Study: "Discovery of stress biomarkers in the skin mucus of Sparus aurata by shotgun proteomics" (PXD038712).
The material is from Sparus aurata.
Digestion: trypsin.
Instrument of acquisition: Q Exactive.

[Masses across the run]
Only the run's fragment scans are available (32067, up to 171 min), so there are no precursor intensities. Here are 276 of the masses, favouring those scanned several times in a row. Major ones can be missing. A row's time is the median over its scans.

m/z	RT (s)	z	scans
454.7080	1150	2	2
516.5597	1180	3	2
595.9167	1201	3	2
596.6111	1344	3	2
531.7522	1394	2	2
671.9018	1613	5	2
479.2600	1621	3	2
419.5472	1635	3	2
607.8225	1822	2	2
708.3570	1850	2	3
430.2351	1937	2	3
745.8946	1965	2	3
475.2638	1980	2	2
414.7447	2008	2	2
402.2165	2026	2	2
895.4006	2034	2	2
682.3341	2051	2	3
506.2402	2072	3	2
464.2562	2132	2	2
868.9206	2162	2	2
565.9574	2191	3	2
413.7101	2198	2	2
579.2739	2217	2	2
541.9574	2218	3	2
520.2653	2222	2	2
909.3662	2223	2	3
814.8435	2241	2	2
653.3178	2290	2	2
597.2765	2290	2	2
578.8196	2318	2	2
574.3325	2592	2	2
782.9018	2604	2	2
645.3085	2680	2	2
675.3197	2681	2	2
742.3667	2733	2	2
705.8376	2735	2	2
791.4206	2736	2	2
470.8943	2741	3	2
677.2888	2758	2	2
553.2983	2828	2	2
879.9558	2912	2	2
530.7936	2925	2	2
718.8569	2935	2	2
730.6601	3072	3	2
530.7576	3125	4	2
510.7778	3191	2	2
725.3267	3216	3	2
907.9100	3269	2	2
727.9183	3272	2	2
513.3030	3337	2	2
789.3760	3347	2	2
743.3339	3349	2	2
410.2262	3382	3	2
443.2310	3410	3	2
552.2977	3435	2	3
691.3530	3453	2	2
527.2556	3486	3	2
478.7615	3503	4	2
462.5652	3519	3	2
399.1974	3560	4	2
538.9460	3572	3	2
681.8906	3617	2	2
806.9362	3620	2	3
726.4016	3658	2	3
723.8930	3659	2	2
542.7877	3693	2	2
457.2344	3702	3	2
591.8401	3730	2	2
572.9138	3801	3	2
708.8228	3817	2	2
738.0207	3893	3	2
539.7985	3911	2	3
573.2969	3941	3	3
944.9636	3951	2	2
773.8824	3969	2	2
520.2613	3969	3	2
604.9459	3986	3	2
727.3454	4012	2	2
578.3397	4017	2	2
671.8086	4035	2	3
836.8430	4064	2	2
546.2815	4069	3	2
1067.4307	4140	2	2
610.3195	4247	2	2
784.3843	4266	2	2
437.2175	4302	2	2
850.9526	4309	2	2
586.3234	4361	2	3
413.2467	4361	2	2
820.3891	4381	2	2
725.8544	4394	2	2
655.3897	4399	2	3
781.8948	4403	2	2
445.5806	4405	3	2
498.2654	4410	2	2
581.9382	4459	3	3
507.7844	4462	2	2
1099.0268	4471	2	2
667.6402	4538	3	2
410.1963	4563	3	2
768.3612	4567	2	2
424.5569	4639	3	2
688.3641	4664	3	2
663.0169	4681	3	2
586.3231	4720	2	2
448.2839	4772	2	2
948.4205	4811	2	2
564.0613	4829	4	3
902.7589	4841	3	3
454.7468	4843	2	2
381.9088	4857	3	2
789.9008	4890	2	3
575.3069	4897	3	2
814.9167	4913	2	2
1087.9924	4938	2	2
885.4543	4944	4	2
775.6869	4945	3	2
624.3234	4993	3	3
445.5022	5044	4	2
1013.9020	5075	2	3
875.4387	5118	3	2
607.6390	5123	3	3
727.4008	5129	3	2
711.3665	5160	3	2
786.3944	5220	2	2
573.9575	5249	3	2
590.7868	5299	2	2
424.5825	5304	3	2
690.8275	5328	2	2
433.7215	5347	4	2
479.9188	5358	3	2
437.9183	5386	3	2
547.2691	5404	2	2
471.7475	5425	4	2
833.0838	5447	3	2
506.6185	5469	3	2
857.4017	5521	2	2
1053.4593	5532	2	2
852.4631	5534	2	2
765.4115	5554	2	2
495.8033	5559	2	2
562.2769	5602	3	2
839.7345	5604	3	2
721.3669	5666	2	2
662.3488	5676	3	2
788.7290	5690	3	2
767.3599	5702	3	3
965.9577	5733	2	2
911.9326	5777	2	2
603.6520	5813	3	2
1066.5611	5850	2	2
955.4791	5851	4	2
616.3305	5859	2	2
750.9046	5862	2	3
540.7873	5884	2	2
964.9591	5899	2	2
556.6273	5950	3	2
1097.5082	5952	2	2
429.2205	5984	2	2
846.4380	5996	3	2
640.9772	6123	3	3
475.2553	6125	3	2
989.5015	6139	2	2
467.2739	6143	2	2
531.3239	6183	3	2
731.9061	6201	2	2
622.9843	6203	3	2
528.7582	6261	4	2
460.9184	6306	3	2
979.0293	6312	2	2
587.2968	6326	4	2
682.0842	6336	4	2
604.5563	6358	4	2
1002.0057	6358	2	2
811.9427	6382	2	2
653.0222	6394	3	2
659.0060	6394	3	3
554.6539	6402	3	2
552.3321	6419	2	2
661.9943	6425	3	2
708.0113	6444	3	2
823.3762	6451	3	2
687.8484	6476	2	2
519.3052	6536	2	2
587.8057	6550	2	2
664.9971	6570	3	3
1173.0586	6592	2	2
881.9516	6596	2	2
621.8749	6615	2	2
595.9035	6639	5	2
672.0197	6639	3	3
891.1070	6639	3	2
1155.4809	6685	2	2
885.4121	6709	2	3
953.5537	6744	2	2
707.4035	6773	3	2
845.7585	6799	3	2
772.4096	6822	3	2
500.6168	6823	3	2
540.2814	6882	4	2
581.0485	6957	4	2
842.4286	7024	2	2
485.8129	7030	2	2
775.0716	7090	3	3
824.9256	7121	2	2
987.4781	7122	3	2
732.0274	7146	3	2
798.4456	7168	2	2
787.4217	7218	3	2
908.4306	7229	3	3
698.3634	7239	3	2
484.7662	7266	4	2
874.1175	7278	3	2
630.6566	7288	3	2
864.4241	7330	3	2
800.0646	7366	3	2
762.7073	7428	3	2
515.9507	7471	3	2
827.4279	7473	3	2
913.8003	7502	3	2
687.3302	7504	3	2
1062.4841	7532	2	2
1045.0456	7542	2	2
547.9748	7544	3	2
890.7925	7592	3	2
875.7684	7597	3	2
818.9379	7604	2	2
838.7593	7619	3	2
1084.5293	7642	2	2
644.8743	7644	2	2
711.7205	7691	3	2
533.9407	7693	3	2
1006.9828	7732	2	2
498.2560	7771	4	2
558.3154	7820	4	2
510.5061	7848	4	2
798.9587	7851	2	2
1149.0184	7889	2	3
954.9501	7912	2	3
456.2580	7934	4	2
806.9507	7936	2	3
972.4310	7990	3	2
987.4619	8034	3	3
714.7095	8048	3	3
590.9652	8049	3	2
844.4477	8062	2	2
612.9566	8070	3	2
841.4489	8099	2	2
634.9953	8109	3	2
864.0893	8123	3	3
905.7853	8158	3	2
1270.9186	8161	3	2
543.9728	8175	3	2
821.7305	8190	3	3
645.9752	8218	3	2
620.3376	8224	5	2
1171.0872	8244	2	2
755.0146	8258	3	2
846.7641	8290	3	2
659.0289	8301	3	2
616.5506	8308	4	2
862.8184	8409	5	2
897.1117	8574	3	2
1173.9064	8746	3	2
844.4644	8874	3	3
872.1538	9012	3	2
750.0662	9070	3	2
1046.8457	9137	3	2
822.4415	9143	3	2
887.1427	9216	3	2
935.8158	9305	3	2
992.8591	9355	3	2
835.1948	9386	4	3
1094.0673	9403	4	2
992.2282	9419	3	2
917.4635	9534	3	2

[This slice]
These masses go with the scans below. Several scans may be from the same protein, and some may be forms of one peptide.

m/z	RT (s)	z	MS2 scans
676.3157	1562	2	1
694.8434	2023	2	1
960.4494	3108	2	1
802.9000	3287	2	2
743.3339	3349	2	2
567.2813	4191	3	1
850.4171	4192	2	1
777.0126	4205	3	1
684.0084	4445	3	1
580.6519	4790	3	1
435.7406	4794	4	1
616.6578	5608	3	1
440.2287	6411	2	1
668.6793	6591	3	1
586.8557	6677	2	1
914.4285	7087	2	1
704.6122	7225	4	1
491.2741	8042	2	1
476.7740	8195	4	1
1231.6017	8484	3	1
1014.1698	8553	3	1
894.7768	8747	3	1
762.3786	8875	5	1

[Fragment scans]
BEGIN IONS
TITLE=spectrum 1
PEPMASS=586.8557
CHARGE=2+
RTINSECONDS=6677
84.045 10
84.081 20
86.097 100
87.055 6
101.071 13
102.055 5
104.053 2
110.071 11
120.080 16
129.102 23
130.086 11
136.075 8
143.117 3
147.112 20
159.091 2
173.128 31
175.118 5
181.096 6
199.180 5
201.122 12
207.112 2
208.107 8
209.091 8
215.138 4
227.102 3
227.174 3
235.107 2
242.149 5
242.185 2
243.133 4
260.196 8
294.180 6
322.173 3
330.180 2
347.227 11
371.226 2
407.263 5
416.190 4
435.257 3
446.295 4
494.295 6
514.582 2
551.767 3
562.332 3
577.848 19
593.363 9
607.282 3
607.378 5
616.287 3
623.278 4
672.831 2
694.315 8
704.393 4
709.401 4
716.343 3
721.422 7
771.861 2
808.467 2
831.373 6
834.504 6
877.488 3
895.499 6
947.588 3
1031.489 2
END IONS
Marked peaks: 86.097 imm(L/I), 129.102 y(1)-H2O+, 84.081 imm(K-NH3), 147.112 y(1)+, 577.848 precursor-H2O++, 120.080 imm(F), 101.071 a(1)+, 130.086 y(1)-NH3+, 347.227 y(3)+, 84.045 imm(Q-NH3), 593.363 y(5)+, 209.091 b(2)-NH3+, 208.107 b(2)-H2O+, 260.196 y(2)+, 721.422 y(6)+, 834.504 y(7)+, 895.499 b(8)-H2O+, 199.180 internal IL-CO, 242.149 internal LQ, 704.393 y(6)-NH3+, 446.295 y(4)+, 709.401 b(6)-H2O+, 947.588 y(8)+, 435.257 b(4)-NH3+, 227.174 internal IL, 322.173 b(3)-NH3+, 562.332 b(5)-H2O+, 242.185 y(2)-H2O+, 808.467 b(7)-H2O+
Putative peptide: QPILQFVSIK
Certainty: 99%
Other possibilities: none close
Likely interfering peptide: SLQSLEASLHAMESTR (3+), giving 175.118 y(1)+, 201.122 b(2)+, 623.278 y(5)+, 694.315 y(6)+, 831.373 y(7)+, 1031.489 y(9)+

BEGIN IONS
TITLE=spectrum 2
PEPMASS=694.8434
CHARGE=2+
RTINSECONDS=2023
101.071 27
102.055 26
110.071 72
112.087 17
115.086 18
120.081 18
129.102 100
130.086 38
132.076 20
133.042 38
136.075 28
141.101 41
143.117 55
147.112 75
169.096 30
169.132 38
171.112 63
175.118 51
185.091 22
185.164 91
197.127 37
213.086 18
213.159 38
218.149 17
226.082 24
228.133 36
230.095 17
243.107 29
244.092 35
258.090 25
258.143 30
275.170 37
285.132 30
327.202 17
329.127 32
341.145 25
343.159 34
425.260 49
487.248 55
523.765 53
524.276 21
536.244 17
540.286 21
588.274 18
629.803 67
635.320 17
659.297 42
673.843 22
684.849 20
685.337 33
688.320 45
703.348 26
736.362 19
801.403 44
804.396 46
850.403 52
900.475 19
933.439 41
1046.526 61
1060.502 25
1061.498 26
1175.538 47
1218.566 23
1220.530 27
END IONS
Marked peaks: 129.102 y(1)-H2O+, 147.112 y(1)+, 171.112 b(2)+, 1046.526 y(10)+, 143.117 a(2)+, 523.765 y(10)++, 850.403 y(8)+, 130.086 y(1)-NH3+, 133.042 imm(C(cam)), 228.133 b(3)+, 244.092 internal AGD, 343.159 b(4)+, 258.143 internal VSA, 341.145 internal AGDP, 1218.566 y(12)+, 736.362 y(7)+, 218.149 y(2)+, 635.320 y(6)+
Putative peptide: VAGDPVNTC[+57.0215]VSAAK
Certainty: 99%
Other possibilities: none close
Likely interfering peptide: APC[+57.0215]C[+57.0215]VLSNPDQK (2+), giving 169.096 b(2)+, 275.170 y(2)+, 329.127 b(3)+, 487.248 y(4)+, 688.320 y(6)+, 801.403 y(7)+, 900.475 y(8)+, 1060.502 y(9)+, 1220.530 y(10)+

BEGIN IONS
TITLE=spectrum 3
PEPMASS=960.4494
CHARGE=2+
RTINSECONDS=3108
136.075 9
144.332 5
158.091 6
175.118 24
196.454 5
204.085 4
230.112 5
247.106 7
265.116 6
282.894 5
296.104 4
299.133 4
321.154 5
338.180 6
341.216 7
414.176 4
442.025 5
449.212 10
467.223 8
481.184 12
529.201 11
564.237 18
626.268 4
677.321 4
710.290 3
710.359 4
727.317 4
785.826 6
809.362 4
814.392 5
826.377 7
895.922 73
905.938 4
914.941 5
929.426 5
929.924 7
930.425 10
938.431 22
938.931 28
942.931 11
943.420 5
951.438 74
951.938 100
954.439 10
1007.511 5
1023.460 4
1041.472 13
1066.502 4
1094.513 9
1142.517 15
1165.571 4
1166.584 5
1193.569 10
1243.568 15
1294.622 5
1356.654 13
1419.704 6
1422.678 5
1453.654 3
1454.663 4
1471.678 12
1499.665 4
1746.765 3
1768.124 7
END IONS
Marked peaks: 951.938 precursor-NH3++, 951.438 precursor-H2O++, 895.922 y(15)++, 175.118 y(1)+, 564.237 b(4)+, 1142.517 y(10)+, 1243.568 y(11)+, 1356.654 y(12)+, 1041.472 y(9)+, 481.184 y(3)-NH3+, 1471.678 y(13)+, 449.212 b(3)+, 1193.569 b(11)+, 954.439 y(8)+, 136.075 imm(Y), 1094.513 b(10)+, 826.377 y(6)+, 265.116 a(2)+, 158.091 y(1)-NH3+, 338.180 y(2)+, 1294.622 b(12)+, 1422.678 b(13)+, 1166.584 a(11)+ 13C, 321.154 y(2)-NH3+, 230.112 internal TQ, 814.392 y(14)++, 1454.663 y(13)-NH3+, 626.268 y(4)+, 727.317 y(5)+, 1165.571 a(11)+, 677.321 b(5)+, 1023.460 b(9)+, 809.362 y(6)-NH3+, 710.290 y(5)-NH3+, 1453.654 y(13)-H2O+
Putative peptide: EYRDLTTSGAVTQC[+57.0215]YR
Certainty: 99%
Other possibilities: none close

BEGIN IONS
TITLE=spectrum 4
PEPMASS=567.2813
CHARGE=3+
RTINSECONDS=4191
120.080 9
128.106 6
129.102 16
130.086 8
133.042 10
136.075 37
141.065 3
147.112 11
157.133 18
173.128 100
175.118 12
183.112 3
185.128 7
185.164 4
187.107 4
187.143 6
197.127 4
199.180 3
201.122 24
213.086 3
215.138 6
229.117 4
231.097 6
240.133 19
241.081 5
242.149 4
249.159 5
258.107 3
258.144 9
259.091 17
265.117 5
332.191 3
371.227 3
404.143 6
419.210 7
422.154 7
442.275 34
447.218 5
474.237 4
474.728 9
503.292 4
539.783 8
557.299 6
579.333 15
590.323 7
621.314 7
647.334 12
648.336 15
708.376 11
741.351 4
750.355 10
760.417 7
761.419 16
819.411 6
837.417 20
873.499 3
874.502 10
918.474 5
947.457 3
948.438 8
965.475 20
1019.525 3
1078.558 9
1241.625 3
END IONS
Marked peaks: 173.128 a(2)+, 136.075 imm(Y), 442.275 y(4)+, 201.122 b(2)+, 837.417 y(7)+, 965.475 y(8)+, 259.091 internal EE, 579.333 y(5)+, 175.118 y(1)+, 708.376 y(6)+, 750.355 y(12)++, 474.728 y(8)-NH3++, 1078.558 y(9)+, 539.783 y(9)++, 419.210 y(7)++, 422.154 internal EEY, 621.314 y(10)++, 404.143 internal EEY-H2O, 231.097 internal EE-CO, 819.411 y(7)-H2O+, 241.081 internal EE-H2O, 474.237 y(8)-H2O++, 242.149 internal LQ, 741.351 y(12)-H2O++, 229.117 internal VE, 258.107 internal QE, 1241.625 y(10)+, 183.112 b(2)-H2O+, 947.457 y(8)-H2O+
Putative peptide: TVEEYLQEEHPGLR
Certainty: 99%
Other possibilities: none close

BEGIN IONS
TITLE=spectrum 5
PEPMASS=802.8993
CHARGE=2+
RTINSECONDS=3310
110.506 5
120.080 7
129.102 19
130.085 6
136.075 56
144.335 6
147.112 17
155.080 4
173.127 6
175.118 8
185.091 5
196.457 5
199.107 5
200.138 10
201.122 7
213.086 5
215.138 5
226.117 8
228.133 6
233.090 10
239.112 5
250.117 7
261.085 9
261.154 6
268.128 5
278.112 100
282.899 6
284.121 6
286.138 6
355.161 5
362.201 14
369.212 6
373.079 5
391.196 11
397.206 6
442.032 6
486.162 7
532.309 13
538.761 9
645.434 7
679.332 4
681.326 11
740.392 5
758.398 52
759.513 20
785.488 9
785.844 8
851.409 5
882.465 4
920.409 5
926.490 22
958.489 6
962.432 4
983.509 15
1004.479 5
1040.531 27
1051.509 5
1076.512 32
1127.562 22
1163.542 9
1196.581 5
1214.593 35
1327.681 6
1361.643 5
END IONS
Marked peaks: 278.112 b(2)+, 136.075 imm(Y), 758.398 y(7)+, 1214.593 y(13)+, 1040.531 y(11)+, 926.490 y(9)+, 1127.562 y(12)+, 129.102 y(1)-H2O+, 147.112 y(1)+, 983.509 y(10)+, 362.201 y(3)+, 532.309 y(5)+, 391.196 b(3)+, 200.138 internal NI-CO, 261.085 b(2)-NH3+, 226.117 internal GPA, 201.122 internal IS, 250.117 a(2)+, 130.085 y(1)-NH3+, 261.154 y(2)+, 284.121 internal PEG, 173.127 internal IS-CO, 228.133 internal NI, 1327.681 y(14)+, 397.206 internal PEGI, 215.138 internal IT, 355.161 internal APEG, 1196.581 y(13)-H2O+, 740.392 y(7)-H2O+, 155.080 internal GP
Putative peptide: YNISSGGPAPEGITNK
Certainty: 99%
Other possibilities: none close

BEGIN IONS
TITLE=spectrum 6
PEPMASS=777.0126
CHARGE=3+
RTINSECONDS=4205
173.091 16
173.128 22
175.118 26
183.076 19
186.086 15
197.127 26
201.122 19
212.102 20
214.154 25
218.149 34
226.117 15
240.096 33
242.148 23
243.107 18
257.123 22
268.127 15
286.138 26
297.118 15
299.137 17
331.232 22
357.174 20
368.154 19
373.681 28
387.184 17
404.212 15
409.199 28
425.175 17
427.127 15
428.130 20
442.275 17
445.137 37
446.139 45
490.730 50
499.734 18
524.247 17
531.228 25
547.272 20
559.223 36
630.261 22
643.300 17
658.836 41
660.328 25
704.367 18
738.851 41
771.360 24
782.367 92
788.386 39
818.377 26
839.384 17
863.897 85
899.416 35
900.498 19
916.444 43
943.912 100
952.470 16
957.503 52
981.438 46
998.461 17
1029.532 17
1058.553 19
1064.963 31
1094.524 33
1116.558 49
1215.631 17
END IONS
Marked peaks: 943.912 y(15)++, 782.367 y(13)++, 863.897 y(14)++, 658.836 y(11)++, 738.851 y(12)++, 240.096 b(3)-H2O+, 1064.963 y(18)++, 175.118 y(1)+, 183.076 b(2)-H2O+, 243.107 internal GGQ, 425.175 b(5)-H2O+, 173.091 a(2)+, 297.118 b(4)-H2O+, 186.086 internal AGG
Putative peptide: EAGGQC[+57.0215]YSC[+57.0215]PAFQEAENRVR
Certainty: 90%
Other possibilities: none close

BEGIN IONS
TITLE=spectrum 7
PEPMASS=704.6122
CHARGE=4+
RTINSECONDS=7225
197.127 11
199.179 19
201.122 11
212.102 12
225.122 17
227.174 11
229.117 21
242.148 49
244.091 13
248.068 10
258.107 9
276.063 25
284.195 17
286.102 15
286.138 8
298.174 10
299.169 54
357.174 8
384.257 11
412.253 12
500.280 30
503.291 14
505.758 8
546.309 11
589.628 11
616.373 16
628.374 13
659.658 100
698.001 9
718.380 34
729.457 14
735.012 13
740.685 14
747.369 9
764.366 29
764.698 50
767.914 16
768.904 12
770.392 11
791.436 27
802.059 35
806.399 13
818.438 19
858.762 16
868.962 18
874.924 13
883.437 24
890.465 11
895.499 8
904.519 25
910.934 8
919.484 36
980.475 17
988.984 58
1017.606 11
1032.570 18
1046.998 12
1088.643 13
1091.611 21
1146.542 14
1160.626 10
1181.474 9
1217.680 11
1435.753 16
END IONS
Marked peaks: 659.658 y(16)+++, 988.984 y(16)++, 299.169 b(3)+, 764.698 y(19)+++ 13C, 242.148 b(2)+, 919.484 b(9)-NH3+, 802.059 y(20)+++, 764.366 y(19)+++, 883.437 y(14)++, 199.179 internal IL-CO, 980.475 y(16)-NH3++, 225.122 b(2)-NH3+, 284.195 internal GIL, 858.762 y(22)+++, 740.685 y(18)+++, 874.924 y(14)-NH3++, 244.091 internal QD, 212.102 internal PN, 412.253 b(4)+, 770.392 y(12)++, 384.257 a(4)+, 227.174 internal IL, 698.001 y(17)+++, 505.758 y(8)++
Putative peptide: LQGILAQDPNPEFRPESANPFYRR
Certainty: 90%
Other possibilities: none close

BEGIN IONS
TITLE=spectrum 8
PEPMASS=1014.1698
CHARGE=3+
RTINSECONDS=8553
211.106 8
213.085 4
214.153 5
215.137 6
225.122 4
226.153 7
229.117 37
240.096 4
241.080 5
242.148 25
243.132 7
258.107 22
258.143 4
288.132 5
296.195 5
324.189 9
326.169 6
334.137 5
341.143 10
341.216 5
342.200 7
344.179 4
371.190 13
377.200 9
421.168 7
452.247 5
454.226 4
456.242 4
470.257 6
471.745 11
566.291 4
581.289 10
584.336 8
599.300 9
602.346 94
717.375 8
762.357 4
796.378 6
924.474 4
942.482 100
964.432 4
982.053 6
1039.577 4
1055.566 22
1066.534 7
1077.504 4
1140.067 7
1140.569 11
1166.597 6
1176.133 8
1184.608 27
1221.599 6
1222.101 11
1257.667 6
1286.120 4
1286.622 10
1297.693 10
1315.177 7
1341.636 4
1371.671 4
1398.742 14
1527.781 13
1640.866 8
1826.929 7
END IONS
Marked peaks: 942.482 y(8)+, 602.346 y(5)+, 229.117 b(2)+, 1184.608 y(10)+, 242.148 internal IQ, 1055.566 y(9)+, 258.107 internal QE, 1398.742 y(12)+, 1527.781 y(13)+, 371.190 internal IQE, 1140.569 y(20)++ 13C, 471.745 y(8)++, 1222.101 y(21)++ 13C, 341.143 internal PQD, 581.289 b(5)-H2O+, 1286.622 y(22)++ 13C, 1297.693 y(11)+, 599.300 b(5)+, 377.200 y(3)+, 324.189 b(3)-H2O+, 584.336 y(5)-H2O+, 211.106 b(2)-H2O+, 1640.866 y(14)+, 717.375 y(6)+, 243.132 internal EI, 342.200 b(3)+, 421.168 internal QEY, 1140.067 y(20)++, 226.153 internal PK, 1826.929 y(16)+, 1066.534 y(19)++, 1221.599 y(21)++, 326.169 internal IET-H2O, 1166.597 y(10)-H2O+, 470.257 b(4)+, 215.137 internal TI, 214.153 internal IQ-CO, 341.216 internal VIQ, 334.137 internal FGE, 452.247 b(4)-H2O+, 225.122 internal EI-H2O, 456.242 internal PKTE, 924.474 y(8)-H2O+, 762.357 b(6)+, 1341.636 y(23)-NH3++, 240.096 internal QE-H2O, 213.085 internal DP, 344.179 internal IET, 1286.120 y(22)++, 566.291 internal PQDPK, 258.143 y(2)-H2O+, 454.226 internal LPQD
Putative peptide: EVIQEYFGTFGEIETIELPQDPKTEK
Certainty: 99%
Other possibilities: none close

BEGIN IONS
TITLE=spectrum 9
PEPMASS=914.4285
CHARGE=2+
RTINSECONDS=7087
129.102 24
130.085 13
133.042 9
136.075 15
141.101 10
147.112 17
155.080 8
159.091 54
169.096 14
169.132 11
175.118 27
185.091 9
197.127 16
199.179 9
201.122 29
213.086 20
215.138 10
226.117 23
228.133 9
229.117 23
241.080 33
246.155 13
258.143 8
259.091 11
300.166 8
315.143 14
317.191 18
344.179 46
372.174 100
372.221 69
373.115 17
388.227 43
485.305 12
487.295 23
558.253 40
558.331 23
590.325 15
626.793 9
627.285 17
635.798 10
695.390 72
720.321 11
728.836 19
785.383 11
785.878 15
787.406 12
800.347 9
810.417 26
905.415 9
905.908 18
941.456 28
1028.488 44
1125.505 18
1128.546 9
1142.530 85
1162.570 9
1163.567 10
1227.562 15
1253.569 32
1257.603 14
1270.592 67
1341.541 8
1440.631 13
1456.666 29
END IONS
Marked peaks: 372.174 b(3)+, 1142.530 y(11)+, 695.390 y(7)+, 1270.592 y(12)+, 159.091 imm(W), 344.179 a(3)+, 1028.488 y(10)+, 388.227 y(4)+, 558.253 b(4)+, 241.080 b(2)-H2O+, 1253.569 y(12)-NH3+, 201.122 internal DL-CO, 1456.666 y(13)+, 941.456 y(9)+, 175.118 y(1)+, 810.417 y(8)+, 558.331 y(6)+, 487.295 y(5)+, 229.117 internal DL, 728.836 y(13)++, 317.191 y(3)+, 905.908 precursor-NH3++, 1125.505 y(11)-NH3+, 627.285 y(12)-NH3++, 785.878 y(14)++ 13C, 315.143 internal WQ, 246.155 y(2)+, 720.321 y(13)-NH3++, 785.383 y(14)++, 259.091 b(2)+, 635.798 y(12)++, 626.793 y(12)-H2O++, 905.415 precursor-H2O++, 800.347 b(6)+, 300.166 y(3)-NH3+, 1341.541 b(11)+
Putative peptide: [+42.0106]-TDLWQNSMDHAVAAAR
Certainty: 99%
Other possibilities: none close

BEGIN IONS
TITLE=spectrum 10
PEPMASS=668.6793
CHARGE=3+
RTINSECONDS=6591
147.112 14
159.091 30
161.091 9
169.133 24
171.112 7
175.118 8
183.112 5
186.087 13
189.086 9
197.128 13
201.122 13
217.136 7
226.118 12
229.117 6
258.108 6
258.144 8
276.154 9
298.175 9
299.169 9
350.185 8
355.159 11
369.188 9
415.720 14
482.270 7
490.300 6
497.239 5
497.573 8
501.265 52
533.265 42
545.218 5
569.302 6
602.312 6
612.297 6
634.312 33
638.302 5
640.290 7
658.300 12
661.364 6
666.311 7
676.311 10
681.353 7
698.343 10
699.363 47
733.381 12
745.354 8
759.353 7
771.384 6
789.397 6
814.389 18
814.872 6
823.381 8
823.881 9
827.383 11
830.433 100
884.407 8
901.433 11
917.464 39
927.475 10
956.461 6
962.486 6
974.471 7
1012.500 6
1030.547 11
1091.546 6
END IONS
Marked peaks: 830.433 y(8)+, 533.265 y(5)+, 917.464 y(9)+, 634.312 y(6)+, 415.720 y(8)++, 733.381 y(7)+, 658.300 b(7)-H2O+, 1030.547 y(10)+, 676.311 b(7)+, 189.086 b(2)+, 298.175 internal LSP, 299.169 internal LGQ, 161.091 a(2)+, 175.118 y(1)+, 974.471 b(10)+, 956.461 b(10)-H2O+, 771.384 b(8)-H2O+, 789.397 b(8)+, 258.108 b(3)-H2O+, 545.218 b(6)-H2O+
Putative peptide: TSSADTILGQLSPVTPSSSR
Certainty: 99%
Other possibilities: none close

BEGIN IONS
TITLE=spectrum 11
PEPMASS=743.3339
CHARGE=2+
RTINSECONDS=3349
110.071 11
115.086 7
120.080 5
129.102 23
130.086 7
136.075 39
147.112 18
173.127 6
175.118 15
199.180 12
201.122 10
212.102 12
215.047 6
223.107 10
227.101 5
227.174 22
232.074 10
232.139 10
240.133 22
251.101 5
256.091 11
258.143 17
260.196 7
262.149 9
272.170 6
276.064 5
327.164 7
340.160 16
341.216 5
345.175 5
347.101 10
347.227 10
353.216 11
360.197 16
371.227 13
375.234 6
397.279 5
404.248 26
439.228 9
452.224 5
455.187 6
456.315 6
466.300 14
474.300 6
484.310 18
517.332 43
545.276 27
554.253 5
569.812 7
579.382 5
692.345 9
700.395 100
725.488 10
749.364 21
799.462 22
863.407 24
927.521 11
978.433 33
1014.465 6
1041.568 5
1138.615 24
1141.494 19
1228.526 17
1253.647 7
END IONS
Marked peaks: 136.075 imm(Y), 978.433 y(10)+, 545.276 y(6)+, 863.407 y(9)+, 240.133 b(3)-H2O+, 749.364 y(8)+, 1141.494 y(11)+, 258.143 b(3)+, 1228.526 y(12)+, 360.197 y(4)+, 175.118 y(1)+, 232.139 y(2)+, 692.345 y(7)+, 327.164 b(4)-H2O+, 345.175 b(4)+, 120.080 imm(F)
Putative peptide: GSLSYDNGFGQGAGR
Certainty: 90%
Other possibilities: none close

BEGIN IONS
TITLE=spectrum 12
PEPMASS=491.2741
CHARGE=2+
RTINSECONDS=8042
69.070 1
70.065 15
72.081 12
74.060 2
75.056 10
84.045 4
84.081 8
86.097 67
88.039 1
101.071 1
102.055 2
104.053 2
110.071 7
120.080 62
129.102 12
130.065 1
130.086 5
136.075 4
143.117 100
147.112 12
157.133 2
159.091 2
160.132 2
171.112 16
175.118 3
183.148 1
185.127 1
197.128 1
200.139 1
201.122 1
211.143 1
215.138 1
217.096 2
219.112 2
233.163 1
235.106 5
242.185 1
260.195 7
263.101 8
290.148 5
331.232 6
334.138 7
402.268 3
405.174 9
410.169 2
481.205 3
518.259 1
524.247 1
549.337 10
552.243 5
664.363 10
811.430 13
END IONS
Marked peaks: 143.117 a(2)+, 86.097 imm(L/I), 120.080 imm(F), 171.112 b(2)+, 811.430 y(7)+, 147.112 y(1)+, 129.102 y(1)-H2O+, 549.337 y(5)+, 664.363 y(6)+, 405.174 internal DFAA, 84.081 imm(K-NH3), 263.101 internal FD, 334.138 internal DFA, 260.195 y(2)+, 331.232 y(3)+, 130.086 y(1)-NH3+, 235.106 internal FD-CO, 290.148 internal FAA, 402.268 y(4)+, 481.205 internal FDFA, 219.112 internal FA, 410.169 internal FDF, 157.133 internal AL-CO, 88.039 imm(D), 242.185 y(2)-H2O+, 185.127 internal AL
Putative peptide: GIFDFAALK
Certainty: 99%
Other possibilities: none close

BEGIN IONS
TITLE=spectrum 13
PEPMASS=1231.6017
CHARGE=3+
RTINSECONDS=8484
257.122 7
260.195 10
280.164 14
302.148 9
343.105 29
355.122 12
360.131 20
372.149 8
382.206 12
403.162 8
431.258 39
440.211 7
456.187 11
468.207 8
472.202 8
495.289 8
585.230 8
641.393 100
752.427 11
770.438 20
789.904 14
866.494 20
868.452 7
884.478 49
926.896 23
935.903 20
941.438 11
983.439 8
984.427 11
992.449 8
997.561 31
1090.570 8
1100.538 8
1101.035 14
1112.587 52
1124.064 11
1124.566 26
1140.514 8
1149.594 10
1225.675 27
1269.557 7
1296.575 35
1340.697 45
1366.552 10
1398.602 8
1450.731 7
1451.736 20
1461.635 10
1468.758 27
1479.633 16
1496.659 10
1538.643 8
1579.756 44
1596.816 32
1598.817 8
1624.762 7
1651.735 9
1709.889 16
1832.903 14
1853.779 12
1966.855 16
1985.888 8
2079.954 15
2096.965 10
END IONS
Marked peaks: 641.393 y(6)+, 1112.587 y(10)+, 884.478 y(8)+, 1340.697 y(12)+, 431.258 y(4)+, 1596.816 y(14)+, 997.561 y(9)+, 343.105 b(3)-NH3+, 1225.675 y(11)+, 1468.758 y(13)+, 926.896 b(17)-H2O++, 935.903 b(17)++, 770.438 y(7)+, 360.131 b(3)+, 1451.736 y(13)-NH3+, 1966.855 b(18)-NH3+, 1479.633 b(13)-NH3+, 1709.889 y(15)+, 2079.954 b(19)-NH3+, 789.904 y(14)-H2O++, 382.206 internal PIGN, 1853.779 b(17)-NH3+, 752.427 y(7)-H2O+, 456.187 b(4)-NH3+, 260.195 y(2)+, 2096.965 b(19)+, 1496.659 b(13)+, 1366.552 b(12)-NH3+, 983.439 b(18)-H2O++, 495.289 internal PIGNL, 992.449 b(18)++, 403.162 internal C[+57.0215]LE, 472.202 internal QDID, 372.149 internal QQD, 585.230 b(5)-NH3+, 257.122 internal QQ, 1450.731 y(13)-H2O+
Putative peptide: QAC[+57.0215]LEEGVEEHTITASDLIQQDIDINEPIGNLK
Certainty: 90%
Other possibilities: none close

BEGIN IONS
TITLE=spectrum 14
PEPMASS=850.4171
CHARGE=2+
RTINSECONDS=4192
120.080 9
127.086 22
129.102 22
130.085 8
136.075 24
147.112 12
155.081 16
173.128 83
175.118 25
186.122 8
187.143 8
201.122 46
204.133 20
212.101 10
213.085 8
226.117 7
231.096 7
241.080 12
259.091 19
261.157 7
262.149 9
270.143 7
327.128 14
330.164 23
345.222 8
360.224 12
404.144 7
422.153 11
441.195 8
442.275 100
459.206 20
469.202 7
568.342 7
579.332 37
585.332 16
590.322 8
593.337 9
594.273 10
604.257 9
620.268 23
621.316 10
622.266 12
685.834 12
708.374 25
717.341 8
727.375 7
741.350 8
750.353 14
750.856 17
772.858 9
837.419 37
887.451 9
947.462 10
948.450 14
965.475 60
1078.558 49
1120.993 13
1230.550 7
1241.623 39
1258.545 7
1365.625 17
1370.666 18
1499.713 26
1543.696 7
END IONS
Same neutral mass as scan 4, at another charge and at about the same time. Recurring here: scan 4's y(5)+, y(6)+, y(7)+, y(8)+, y(9)+, y(10)+, y(10)++ and y(12)++.
Marked peaks: 442.275 y(4)+, 173.128 a(2)+, 965.475 y(8)+, 1078.558 y(9)+, 201.122 b(2)+, 1241.623 y(10)+, 837.419 y(7)+, 579.332 y(5)+, 1499.713 y(12)+, 708.374 y(6)+, 175.118 y(1)+, 136.075 imm(Y), 330.164 b(3)+, 127.086 internal PG-CO, 459.206 b(4)+, 259.091 internal EE, 1370.666 y(11)+, 750.856 y(12)++ 13C, 155.081 internal PG, 948.450 y(8)-NH3+, 750.353 y(12)++, 622.266 b(5)+, 685.834 y(11)++, 241.080 internal EE-H2O, 422.153 internal EEY, 947.462 y(8)-H2O+, 621.316 y(10)++, 594.273 a(5)+, 604.257 b(5)-H2O+, 441.195 b(4)-H2O+, 741.350 y(12)-H2O++, 345.222 y(3)+, 717.341 b(6)-H2O+, 1258.545 b(10)+, 404.144 internal EEY-H2O, 231.096 internal EE-CO, 1230.550 a(10)+
Putative peptide: TVEEYLQEEHPGLR
Certainty: 99%
Other possibilities: none close

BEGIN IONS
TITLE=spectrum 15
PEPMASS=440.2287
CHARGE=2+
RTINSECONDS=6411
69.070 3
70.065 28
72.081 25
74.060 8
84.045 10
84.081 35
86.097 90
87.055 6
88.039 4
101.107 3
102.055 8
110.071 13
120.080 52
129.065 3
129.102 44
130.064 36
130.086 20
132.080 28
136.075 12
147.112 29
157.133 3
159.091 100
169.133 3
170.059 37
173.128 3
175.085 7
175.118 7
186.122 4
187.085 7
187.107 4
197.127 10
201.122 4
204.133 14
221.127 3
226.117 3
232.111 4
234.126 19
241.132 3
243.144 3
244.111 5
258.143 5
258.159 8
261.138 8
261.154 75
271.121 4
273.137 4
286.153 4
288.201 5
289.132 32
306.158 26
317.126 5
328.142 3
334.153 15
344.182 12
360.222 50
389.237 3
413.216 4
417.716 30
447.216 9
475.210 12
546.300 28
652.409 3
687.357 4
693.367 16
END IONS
Marked peaks: 159.091 imm(W), 261.154 y(3)+, 120.080 imm(F), 360.222 y(4)+, 129.102 y(1)-H2O+, 84.081 imm(K-NH3), 147.112 y(1)+, 546.300 y(5)+, 306.158 a(2)+, 72.081 imm(V), 130.086 y(1)-NH3+, 693.367 y(6)+, 334.153 b(2)+, 204.133 y(2)+, 258.159 internal WV-CO, 186.122 y(2)-H2O+, 286.153 internal WV, 187.107 y(2)-NH3+, 243.144 y(3)-H2O+, 101.107 imm(K)
Putative peptide: WFWVGGK
Certainty: 99%
Other possibilities: none close

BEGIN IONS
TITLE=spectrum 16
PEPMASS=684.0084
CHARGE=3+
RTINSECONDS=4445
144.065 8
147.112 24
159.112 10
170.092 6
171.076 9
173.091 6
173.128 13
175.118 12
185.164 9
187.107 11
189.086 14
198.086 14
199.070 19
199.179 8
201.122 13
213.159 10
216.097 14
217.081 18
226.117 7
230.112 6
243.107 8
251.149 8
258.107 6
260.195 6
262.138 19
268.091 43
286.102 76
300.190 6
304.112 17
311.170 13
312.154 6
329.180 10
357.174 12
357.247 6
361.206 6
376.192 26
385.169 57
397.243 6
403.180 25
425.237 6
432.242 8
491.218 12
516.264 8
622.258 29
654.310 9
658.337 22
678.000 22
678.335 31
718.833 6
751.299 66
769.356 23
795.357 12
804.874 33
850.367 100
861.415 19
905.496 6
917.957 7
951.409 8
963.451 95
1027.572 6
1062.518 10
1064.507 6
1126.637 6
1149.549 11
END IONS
Marked peaks: 804.874 y(15)++, 678.335 precursor-NH3+++, 147.112 y(1)+, 769.356 y(14)++, 658.337 y(6)+, 678.000 precursor-H2O+++, 262.138 y(2)+, 861.415 y(16)++, 199.070 b(2)-NH3+, 198.086 b(2)-H2O+, 216.097 b(2)+, 311.170 b(3)-H2O+, 329.180 b(3)+, 654.310 y(12)++, 432.242 y(4)+, 917.957 y(17)++, 361.206 y(3)+, 718.833 y(13)++, 425.237 b(4)-NH3+, 312.154 b(3)-NH3+
Putative peptide: QSIIATEFGSSRDPEAVDK
Certainty: 99%
Other possibilities: none close
Likely interfering peptide: DTSVIVEMDNSR (2+), giving 175.118 y(1)+, 217.081 b(2)+, 304.112 b(3)+, 376.192 y(3)+, 403.180 b(4)+, 491.218 y(4)+, 516.264 b(5)+, 622.258 y(5)+, 751.299 y(6)+, 850.367 y(7)+, 963.451 y(8)+, 1062.518 y(9)+, 1149.549 y(10)+

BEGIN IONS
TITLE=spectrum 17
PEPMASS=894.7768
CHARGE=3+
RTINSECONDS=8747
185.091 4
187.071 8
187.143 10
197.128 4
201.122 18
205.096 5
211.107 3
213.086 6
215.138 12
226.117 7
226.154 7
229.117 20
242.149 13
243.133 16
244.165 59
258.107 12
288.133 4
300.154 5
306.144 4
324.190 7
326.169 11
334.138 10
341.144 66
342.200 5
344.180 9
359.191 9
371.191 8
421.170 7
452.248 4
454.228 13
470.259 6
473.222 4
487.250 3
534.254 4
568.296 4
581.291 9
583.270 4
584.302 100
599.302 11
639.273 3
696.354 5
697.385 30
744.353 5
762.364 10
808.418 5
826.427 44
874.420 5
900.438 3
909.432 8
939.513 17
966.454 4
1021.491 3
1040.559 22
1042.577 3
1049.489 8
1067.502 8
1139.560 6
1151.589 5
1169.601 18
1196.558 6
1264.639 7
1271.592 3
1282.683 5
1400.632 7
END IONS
Compared with scan 8, the neutral mass is about 358.18 Da lighter. Recurring here: that scan's b(2)+, b(3)+, b(4)+, b(5)+ and b(6)+. Shifted by that mass: scan 8's y(5)+ to 244.165 (y(2)+ here), y(6)+ to 359.191 (y(3)+ here), y(8)+ to 584.302 (y(5)+ here), y(9)+ to 697.385 (y(6)+ here), y(10)+ to 826.427 (y(7)+ here).
Marked peaks: 584.302 y(5)+, 341.144 internal PQD, 244.165 y(2)+, 826.427 y(7)+, 697.385 y(6)+, 1040.559 y(9)+, 229.117 b(2)+, 201.122 a(2)+, 1169.601 y(10)+, 939.513 y(8)+, 243.133 internal EI, 242.149 internal IQ, 454.228 internal LPQD, 258.107 internal QE, 215.138 internal TI, 599.302 b(5)+, 326.169 internal IET-H2O, 762.364 b(6)+, 187.143 internal TI-CO, 334.138 internal FGE, 359.191 y(3)+, 581.291 b(5)-H2O+, 344.180 internal IET, 187.071 internal GE, 371.191 internal IQE, 909.432 b(7)+, 1049.489 b(9)-H2O+, 1067.502 b(9)+, 1400.632 b(12)+, 226.154 y(2)-H2O+, 421.170 internal QEY, 226.117 internal PQ, 324.190 b(3)-H2O+, 213.086 internal DP, 1196.558 b(10)-H2O+, 470.259 b(4)+, 1151.589 y(10)-H2O+, 342.200 b(3)+, 808.418 y(14)++, 205.096 internal FG, 1282.683 y(11)+, 300.154 internal GEI, 744.353 b(6)-H2O+, 288.133 internal FGT-H2O, 197.128 internal TI-H2O, 452.248 b(4)-H2O+, 185.091 internal DP-CO, 473.222 internal EIET, 306.144 internal FGT, 534.254 internal IQEY, 966.454 b(8)+, 211.107 b(2)-H2O+, 1271.592 b(11)+, 487.250 y(4)+
Putative peptide: EVIQEYFGTFGEIETIELPQDPK
Certainty: 99%
Other possibilities: none close

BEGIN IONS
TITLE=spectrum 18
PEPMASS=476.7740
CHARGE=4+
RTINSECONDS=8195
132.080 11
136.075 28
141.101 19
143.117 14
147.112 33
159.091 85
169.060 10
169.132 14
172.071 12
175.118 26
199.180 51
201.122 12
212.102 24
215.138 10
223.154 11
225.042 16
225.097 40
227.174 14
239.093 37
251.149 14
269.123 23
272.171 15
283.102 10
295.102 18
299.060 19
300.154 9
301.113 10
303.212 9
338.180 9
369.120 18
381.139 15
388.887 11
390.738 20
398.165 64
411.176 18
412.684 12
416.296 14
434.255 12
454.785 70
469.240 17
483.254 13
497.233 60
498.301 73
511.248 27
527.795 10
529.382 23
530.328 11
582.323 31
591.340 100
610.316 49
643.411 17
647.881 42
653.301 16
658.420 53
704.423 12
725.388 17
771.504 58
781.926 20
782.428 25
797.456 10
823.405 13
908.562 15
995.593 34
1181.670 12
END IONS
Marked peaks: 591.340 y(9)++, 159.091 imm(W), 498.301 y(8)++, 454.785 y(7)++, 398.165 internal PNGE, 497.233 b(5)+, 771.504 y(6)+, 658.420 y(5)+, 199.180 internal IL-CO, 610.316 b(6)+, 647.881 y(10)++, 225.097 internal SH, 995.593 y(8)+, 147.112 y(1)+, 582.323 a(6)+, 511.248 internal PNGEI, 212.102 internal PN, 529.382 y(4)+, 269.123 internal PNG, 411.176 internal WSH, 469.240 a(5)+, 908.562 y(7)+, 227.174 internal IL, 251.149 internal HL, 416.296 y(3)+, 169.132 a(2)+, 1181.670 y(9)+, 704.423 y(11)++, 172.071 internal NG, 223.154 internal HL-CO, 283.102 internal NGE-H2O, 301.113 internal NGE, 797.456 y(13)++, 300.154 internal GEI, 338.180 internal SHL, 303.212 y(2)+
Putative peptide: VPNGEILWSHLELLRK
Certainty: 99%
Other possibilities: none close

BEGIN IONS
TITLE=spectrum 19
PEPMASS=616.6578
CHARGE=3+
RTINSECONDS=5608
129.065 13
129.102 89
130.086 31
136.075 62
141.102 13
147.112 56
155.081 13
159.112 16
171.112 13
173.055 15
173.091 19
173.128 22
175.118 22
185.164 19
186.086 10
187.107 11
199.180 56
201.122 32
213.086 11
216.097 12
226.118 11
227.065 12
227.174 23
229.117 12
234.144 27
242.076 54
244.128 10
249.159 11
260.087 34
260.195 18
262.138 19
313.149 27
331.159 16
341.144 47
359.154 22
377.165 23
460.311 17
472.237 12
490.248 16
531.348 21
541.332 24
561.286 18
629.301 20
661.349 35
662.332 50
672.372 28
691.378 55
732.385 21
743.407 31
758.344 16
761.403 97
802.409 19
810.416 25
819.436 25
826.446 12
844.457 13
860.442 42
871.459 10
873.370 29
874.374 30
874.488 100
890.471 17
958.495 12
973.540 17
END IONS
Marked peaks: 129.102 y(1)-H2O+, 147.112 y(1)+, 691.378 y(6)+, 860.442 y(16)++, 130.086 y(1)-NH3+, 743.407 b(7)+, 672.372 b(6)+, 819.436 y(7)+, 541.332 b(5)+, 531.348 y(5)+, 802.409 y(7)-NH3+, 260.195 y(2)+, 890.471 y(8)+, 460.311 y(4)+, 844.457 b(8)+, 826.446 b(8)-H2O+, 958.495 b(9)+
Putative peptide: KLALDMATNAQC[+57.0215]ASLLK
Certainty: 90%
Other possibilities: none close

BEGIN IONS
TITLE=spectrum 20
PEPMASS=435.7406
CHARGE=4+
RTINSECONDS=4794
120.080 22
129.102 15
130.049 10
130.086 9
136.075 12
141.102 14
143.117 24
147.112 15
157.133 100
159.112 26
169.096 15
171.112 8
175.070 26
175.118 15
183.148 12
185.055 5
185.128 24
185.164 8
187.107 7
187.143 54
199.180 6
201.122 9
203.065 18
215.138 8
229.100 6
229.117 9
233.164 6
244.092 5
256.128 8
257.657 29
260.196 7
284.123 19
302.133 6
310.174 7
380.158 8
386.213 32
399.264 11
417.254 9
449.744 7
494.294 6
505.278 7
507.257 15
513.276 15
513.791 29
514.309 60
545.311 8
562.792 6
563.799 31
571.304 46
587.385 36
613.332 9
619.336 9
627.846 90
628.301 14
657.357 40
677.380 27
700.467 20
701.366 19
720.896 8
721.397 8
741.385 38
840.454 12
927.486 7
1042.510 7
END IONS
Marked peaks: 157.133 a(2)+, 627.846 y(10)++, 514.309 y(4)+, 571.304 y(9)++, 513.791 y(8)++, 257.657 y(4)++, 677.380 y(11)++, 185.128 b(2)+, 284.123 internal DSV-H2O, 129.102 y(1)-H2O+, 147.112 y(1)+, 513.276 internal DQLR, 619.336 y(10)-NH3++, 130.086 y(1)-NH3+, 417.254 y(3)+, 721.397 y(12)++ 13C, 720.896 y(12)++, 505.278 y(8)-NH3++, 302.133 internal DSV, 562.792 y(9)-NH3++
Putative peptide: ALDSVLDQLRDPNRK
Certainty: 99%
Other possibilities: none close

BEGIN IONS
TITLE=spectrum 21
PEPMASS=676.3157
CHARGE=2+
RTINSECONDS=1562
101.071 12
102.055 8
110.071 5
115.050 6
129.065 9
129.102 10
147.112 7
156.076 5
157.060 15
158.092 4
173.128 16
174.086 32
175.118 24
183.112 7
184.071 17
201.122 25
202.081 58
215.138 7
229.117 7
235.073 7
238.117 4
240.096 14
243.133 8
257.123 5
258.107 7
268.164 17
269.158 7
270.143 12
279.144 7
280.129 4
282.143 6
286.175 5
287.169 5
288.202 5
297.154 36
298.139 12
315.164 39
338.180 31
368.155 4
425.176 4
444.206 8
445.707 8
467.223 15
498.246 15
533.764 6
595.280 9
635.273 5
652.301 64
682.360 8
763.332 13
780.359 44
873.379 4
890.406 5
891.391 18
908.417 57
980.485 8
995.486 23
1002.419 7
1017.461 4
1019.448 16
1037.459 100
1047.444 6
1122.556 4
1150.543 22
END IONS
Marked peaks: 1037.459 y(8)+, 652.301 y(5)+, 202.081 b(2)+, 908.417 y(7)+, 780.359 y(6)+, 315.164 b(3)+, 297.154 b(3)-H2O+, 174.086 a(2)+, 338.180 y(2)+, 201.122 internal SI, 175.118 y(1)+, 1150.543 y(9)+, 891.391 y(7)-NH3+, 184.071 b(2)-H2O+, 173.128 internal SI-CO, 1019.448 y(8)-H2O+, 467.223 y(3)+, 240.096 internal EQ-H2O, 763.332 y(6)-NH3+, 298.139 b(3)-NH3+, 101.071 imm(Q), 595.280 y(4)+, 243.133 internal IE, 445.707 y(7)-H2O++, 102.055 imm(E), 444.206 b(4)+, 215.138 internal IE-CO, 258.107 internal EQ, 183.112 internal SI-H2O, 287.169 a(3)+, 635.273 y(5)-NH3+, 890.406 y(7)-H2O+, 257.123 internal QQ, 158.092 y(1)-NH3+
Putative peptide: NSIEQQGQEYR
Certainty: 99%
Other possibilities: none close

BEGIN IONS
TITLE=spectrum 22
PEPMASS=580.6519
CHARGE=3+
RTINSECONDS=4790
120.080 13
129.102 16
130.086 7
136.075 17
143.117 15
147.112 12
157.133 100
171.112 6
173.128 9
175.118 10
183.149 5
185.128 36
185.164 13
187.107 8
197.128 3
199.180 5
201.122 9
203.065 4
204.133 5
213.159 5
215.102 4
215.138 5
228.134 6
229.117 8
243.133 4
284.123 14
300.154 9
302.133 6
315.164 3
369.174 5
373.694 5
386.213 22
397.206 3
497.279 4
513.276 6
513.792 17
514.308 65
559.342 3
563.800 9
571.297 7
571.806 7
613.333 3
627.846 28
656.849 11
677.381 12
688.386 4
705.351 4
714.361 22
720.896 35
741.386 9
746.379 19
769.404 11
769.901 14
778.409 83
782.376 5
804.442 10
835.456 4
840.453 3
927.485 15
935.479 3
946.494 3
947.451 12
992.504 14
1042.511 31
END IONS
Same neutral mass as scan 20, at another charge and at about the same time. Recurring here: that scan's b(2)+, y(1)+, y(4)+, y(8)++, y(10)++, y(11)++ and y(12)++.
Marked peaks: 157.133 a(2)+, 778.409 y(13)++, 514.308 y(4)+, 185.128 b(2)+, 720.896 y(12)++, 627.846 y(10)++, 714.361 b(7)+, 513.792 y(8)++, 129.102 y(1)-H2O+, 284.123 internal DSV-H2O, 769.901 y(13)-NH3++, 185.164 internal VL-CO, 147.112 y(1)+, 677.381 y(11)++, 769.404 y(13)-H2O++, 300.154 b(3)+, 201.122 internal LD-CO, 229.117 internal LD, 187.107 internal SV, 130.086 y(1)-NH3+, 302.133 internal DSV, 513.276 internal DQLR, 369.174 b(4)-H2O+, 213.159 internal VL, 497.279 y(4)-NH3+, 203.065 internal DS
Putative peptide: ALDSVLDQLRDPNRK
Certainty: 99%
Other possibilities: none close

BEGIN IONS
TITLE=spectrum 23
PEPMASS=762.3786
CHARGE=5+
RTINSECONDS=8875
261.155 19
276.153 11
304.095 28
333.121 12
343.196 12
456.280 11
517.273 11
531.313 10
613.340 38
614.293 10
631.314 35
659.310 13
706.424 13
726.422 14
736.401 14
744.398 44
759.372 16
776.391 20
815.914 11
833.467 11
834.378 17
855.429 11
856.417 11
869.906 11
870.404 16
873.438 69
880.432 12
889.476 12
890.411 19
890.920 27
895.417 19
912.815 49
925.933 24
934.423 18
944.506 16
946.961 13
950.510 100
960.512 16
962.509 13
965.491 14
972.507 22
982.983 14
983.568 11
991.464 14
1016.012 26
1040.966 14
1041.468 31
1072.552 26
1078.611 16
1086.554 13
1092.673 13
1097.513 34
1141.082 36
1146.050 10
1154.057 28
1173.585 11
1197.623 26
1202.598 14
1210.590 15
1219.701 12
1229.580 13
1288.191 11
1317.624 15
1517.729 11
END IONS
Marked peaks: 873.438 y(7)+, 744.398 y(6)+, 631.314 y(5)+, 1097.513 b(20)++, 1041.468 b(19)++ 13C, 1154.057 b(21)++, 972.507 y(8)+, 261.155 y(2)+, 1210.590 b(22)++, 1040.966 b(19)++, 1086.554 y(9)+, 1173.585 y(10)+, 517.273 y(4)+, 855.429 y(7)-H2O+, 856.417 y(7)-NH3+, 614.293 y(5)-NH3+
Putative peptide: AGNTALYWGC[+57.0215]HGGHRDVVELLLSQSNVELNQQNK
Certainty: 90%
Other possibilities: none close

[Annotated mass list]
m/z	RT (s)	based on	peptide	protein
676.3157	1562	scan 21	NSIEQQGQEYR	krt94 (or a close relative)
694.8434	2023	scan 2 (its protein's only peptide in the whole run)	VAGDPVNTC[+57.0215]VSAAK	MAST4 (rests on one peptide)
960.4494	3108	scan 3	EYRDLTTSGAVTQC[+57.0215]YR	RPL18A
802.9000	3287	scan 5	YNISSGGPAPEGITNK	efcab7
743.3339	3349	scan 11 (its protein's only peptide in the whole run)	GSLSYDNGFGQGAGR	CCDC112 (rests on one peptide)
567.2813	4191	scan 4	TVEEYLQEEHPGLR	Uncharacterized LOC115588455 (A0A671TVD5)
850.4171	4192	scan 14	TVEEYLQEEHPGLR	Uncharacterized LOC115588455 (A0A671TVD5)
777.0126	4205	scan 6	EAGGQC[+57.0215]YSC[+57.0215]PAFQEAENRVR	Uncharacterized LOC115588455 (A0A671TVD5)
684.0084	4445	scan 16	QSIIATEFGSSRDPEAVDK	IMPA1
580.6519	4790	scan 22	ALDSVLDQLRDPNRK	selenoj
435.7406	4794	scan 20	ALDSVLDQLRDPNRK	selenoj
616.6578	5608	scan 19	KLALDMATNAQC[+57.0215]ASLLK	OSTF1
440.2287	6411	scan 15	WFWVGGK	Uncharacterized LOC115588455 (A0A671TVD5)
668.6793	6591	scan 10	TSSADTILGQLSPVTPSSSR	Uncharacterized LOC115588455 (A0A671TVD5)
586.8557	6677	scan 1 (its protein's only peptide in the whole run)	QPILQFVSIK	NUDT9 (rests on one peptide)
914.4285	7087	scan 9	[+42.0106]-TDLWQNSMDHAVAAAR	IMPA1
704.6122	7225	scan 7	LQGILAQDPNPEFRPESANPFYRR	selenoj
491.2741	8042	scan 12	GIFDFAALK	efcab7
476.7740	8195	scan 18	VPNGEILWSHLELLRK	GABPA
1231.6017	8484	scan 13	QAC[+57.0215]LEEGVEEHTITASDLIQQDIDINEPIGNLK	GABPA
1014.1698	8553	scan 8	EVIQEYFGTFGEIETIELPQDPKTEK	HNRNPAB
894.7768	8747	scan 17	EVIQEYFGTFGEIETIELPQDPK	HNRNPAB
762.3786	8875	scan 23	AGNTALYWGC[+57.0215]HGGHRDVVELLLSQSNVELNQQNK	OSTF1

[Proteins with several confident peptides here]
- Scans 4, 6, 10, 14 and 15: 4 peptides of Uncharacterized LOC115588455 (LOC115588455, A0A671TVD5). These scans cover residues 30-49, 71-77, 146-159 and 588-607 of its 977 residues.
- Scans 5 and 12: 2 peptides of Phosphoglucomutase 1 (efcab7, A0A671W698). These scans cover residues 191-206 and 260-268 of its 621 residues.
- Scans 7, 20 and 22: 2 peptides of Selenoprotein J (selenoj, A0A671Y2R8). These scans cover residues 35-58 and 212-226 of its 318 residues.
- Scans 8 and 17: 2 peptides of Heterogeneous nuclear ribonucleoprotein A/B (HNRNPAB, A0A671VDB1). These scans cover residues 170-195 of its 330 residues.
- Scans 9 and 16: 2 peptides of Inositol-1-monophosphatase (IMPA1, A0A671Z4X4). These scans cover residues 2-17 and 156-174 of its 282 residues.
- Scans 13 and 18: 2 peptides of GA-binding protein alpha chain (GABPA, A0A671W0L3). These scans cover residues 20-52 and 227-242 of its 441 residues.
- Scans 19 and 23: 2 peptides of Osteoclast-stimulating factor 1 (OSTF1, A0A671UW34). These scans cover residues 105-138 and 174-190 of its 214 residues.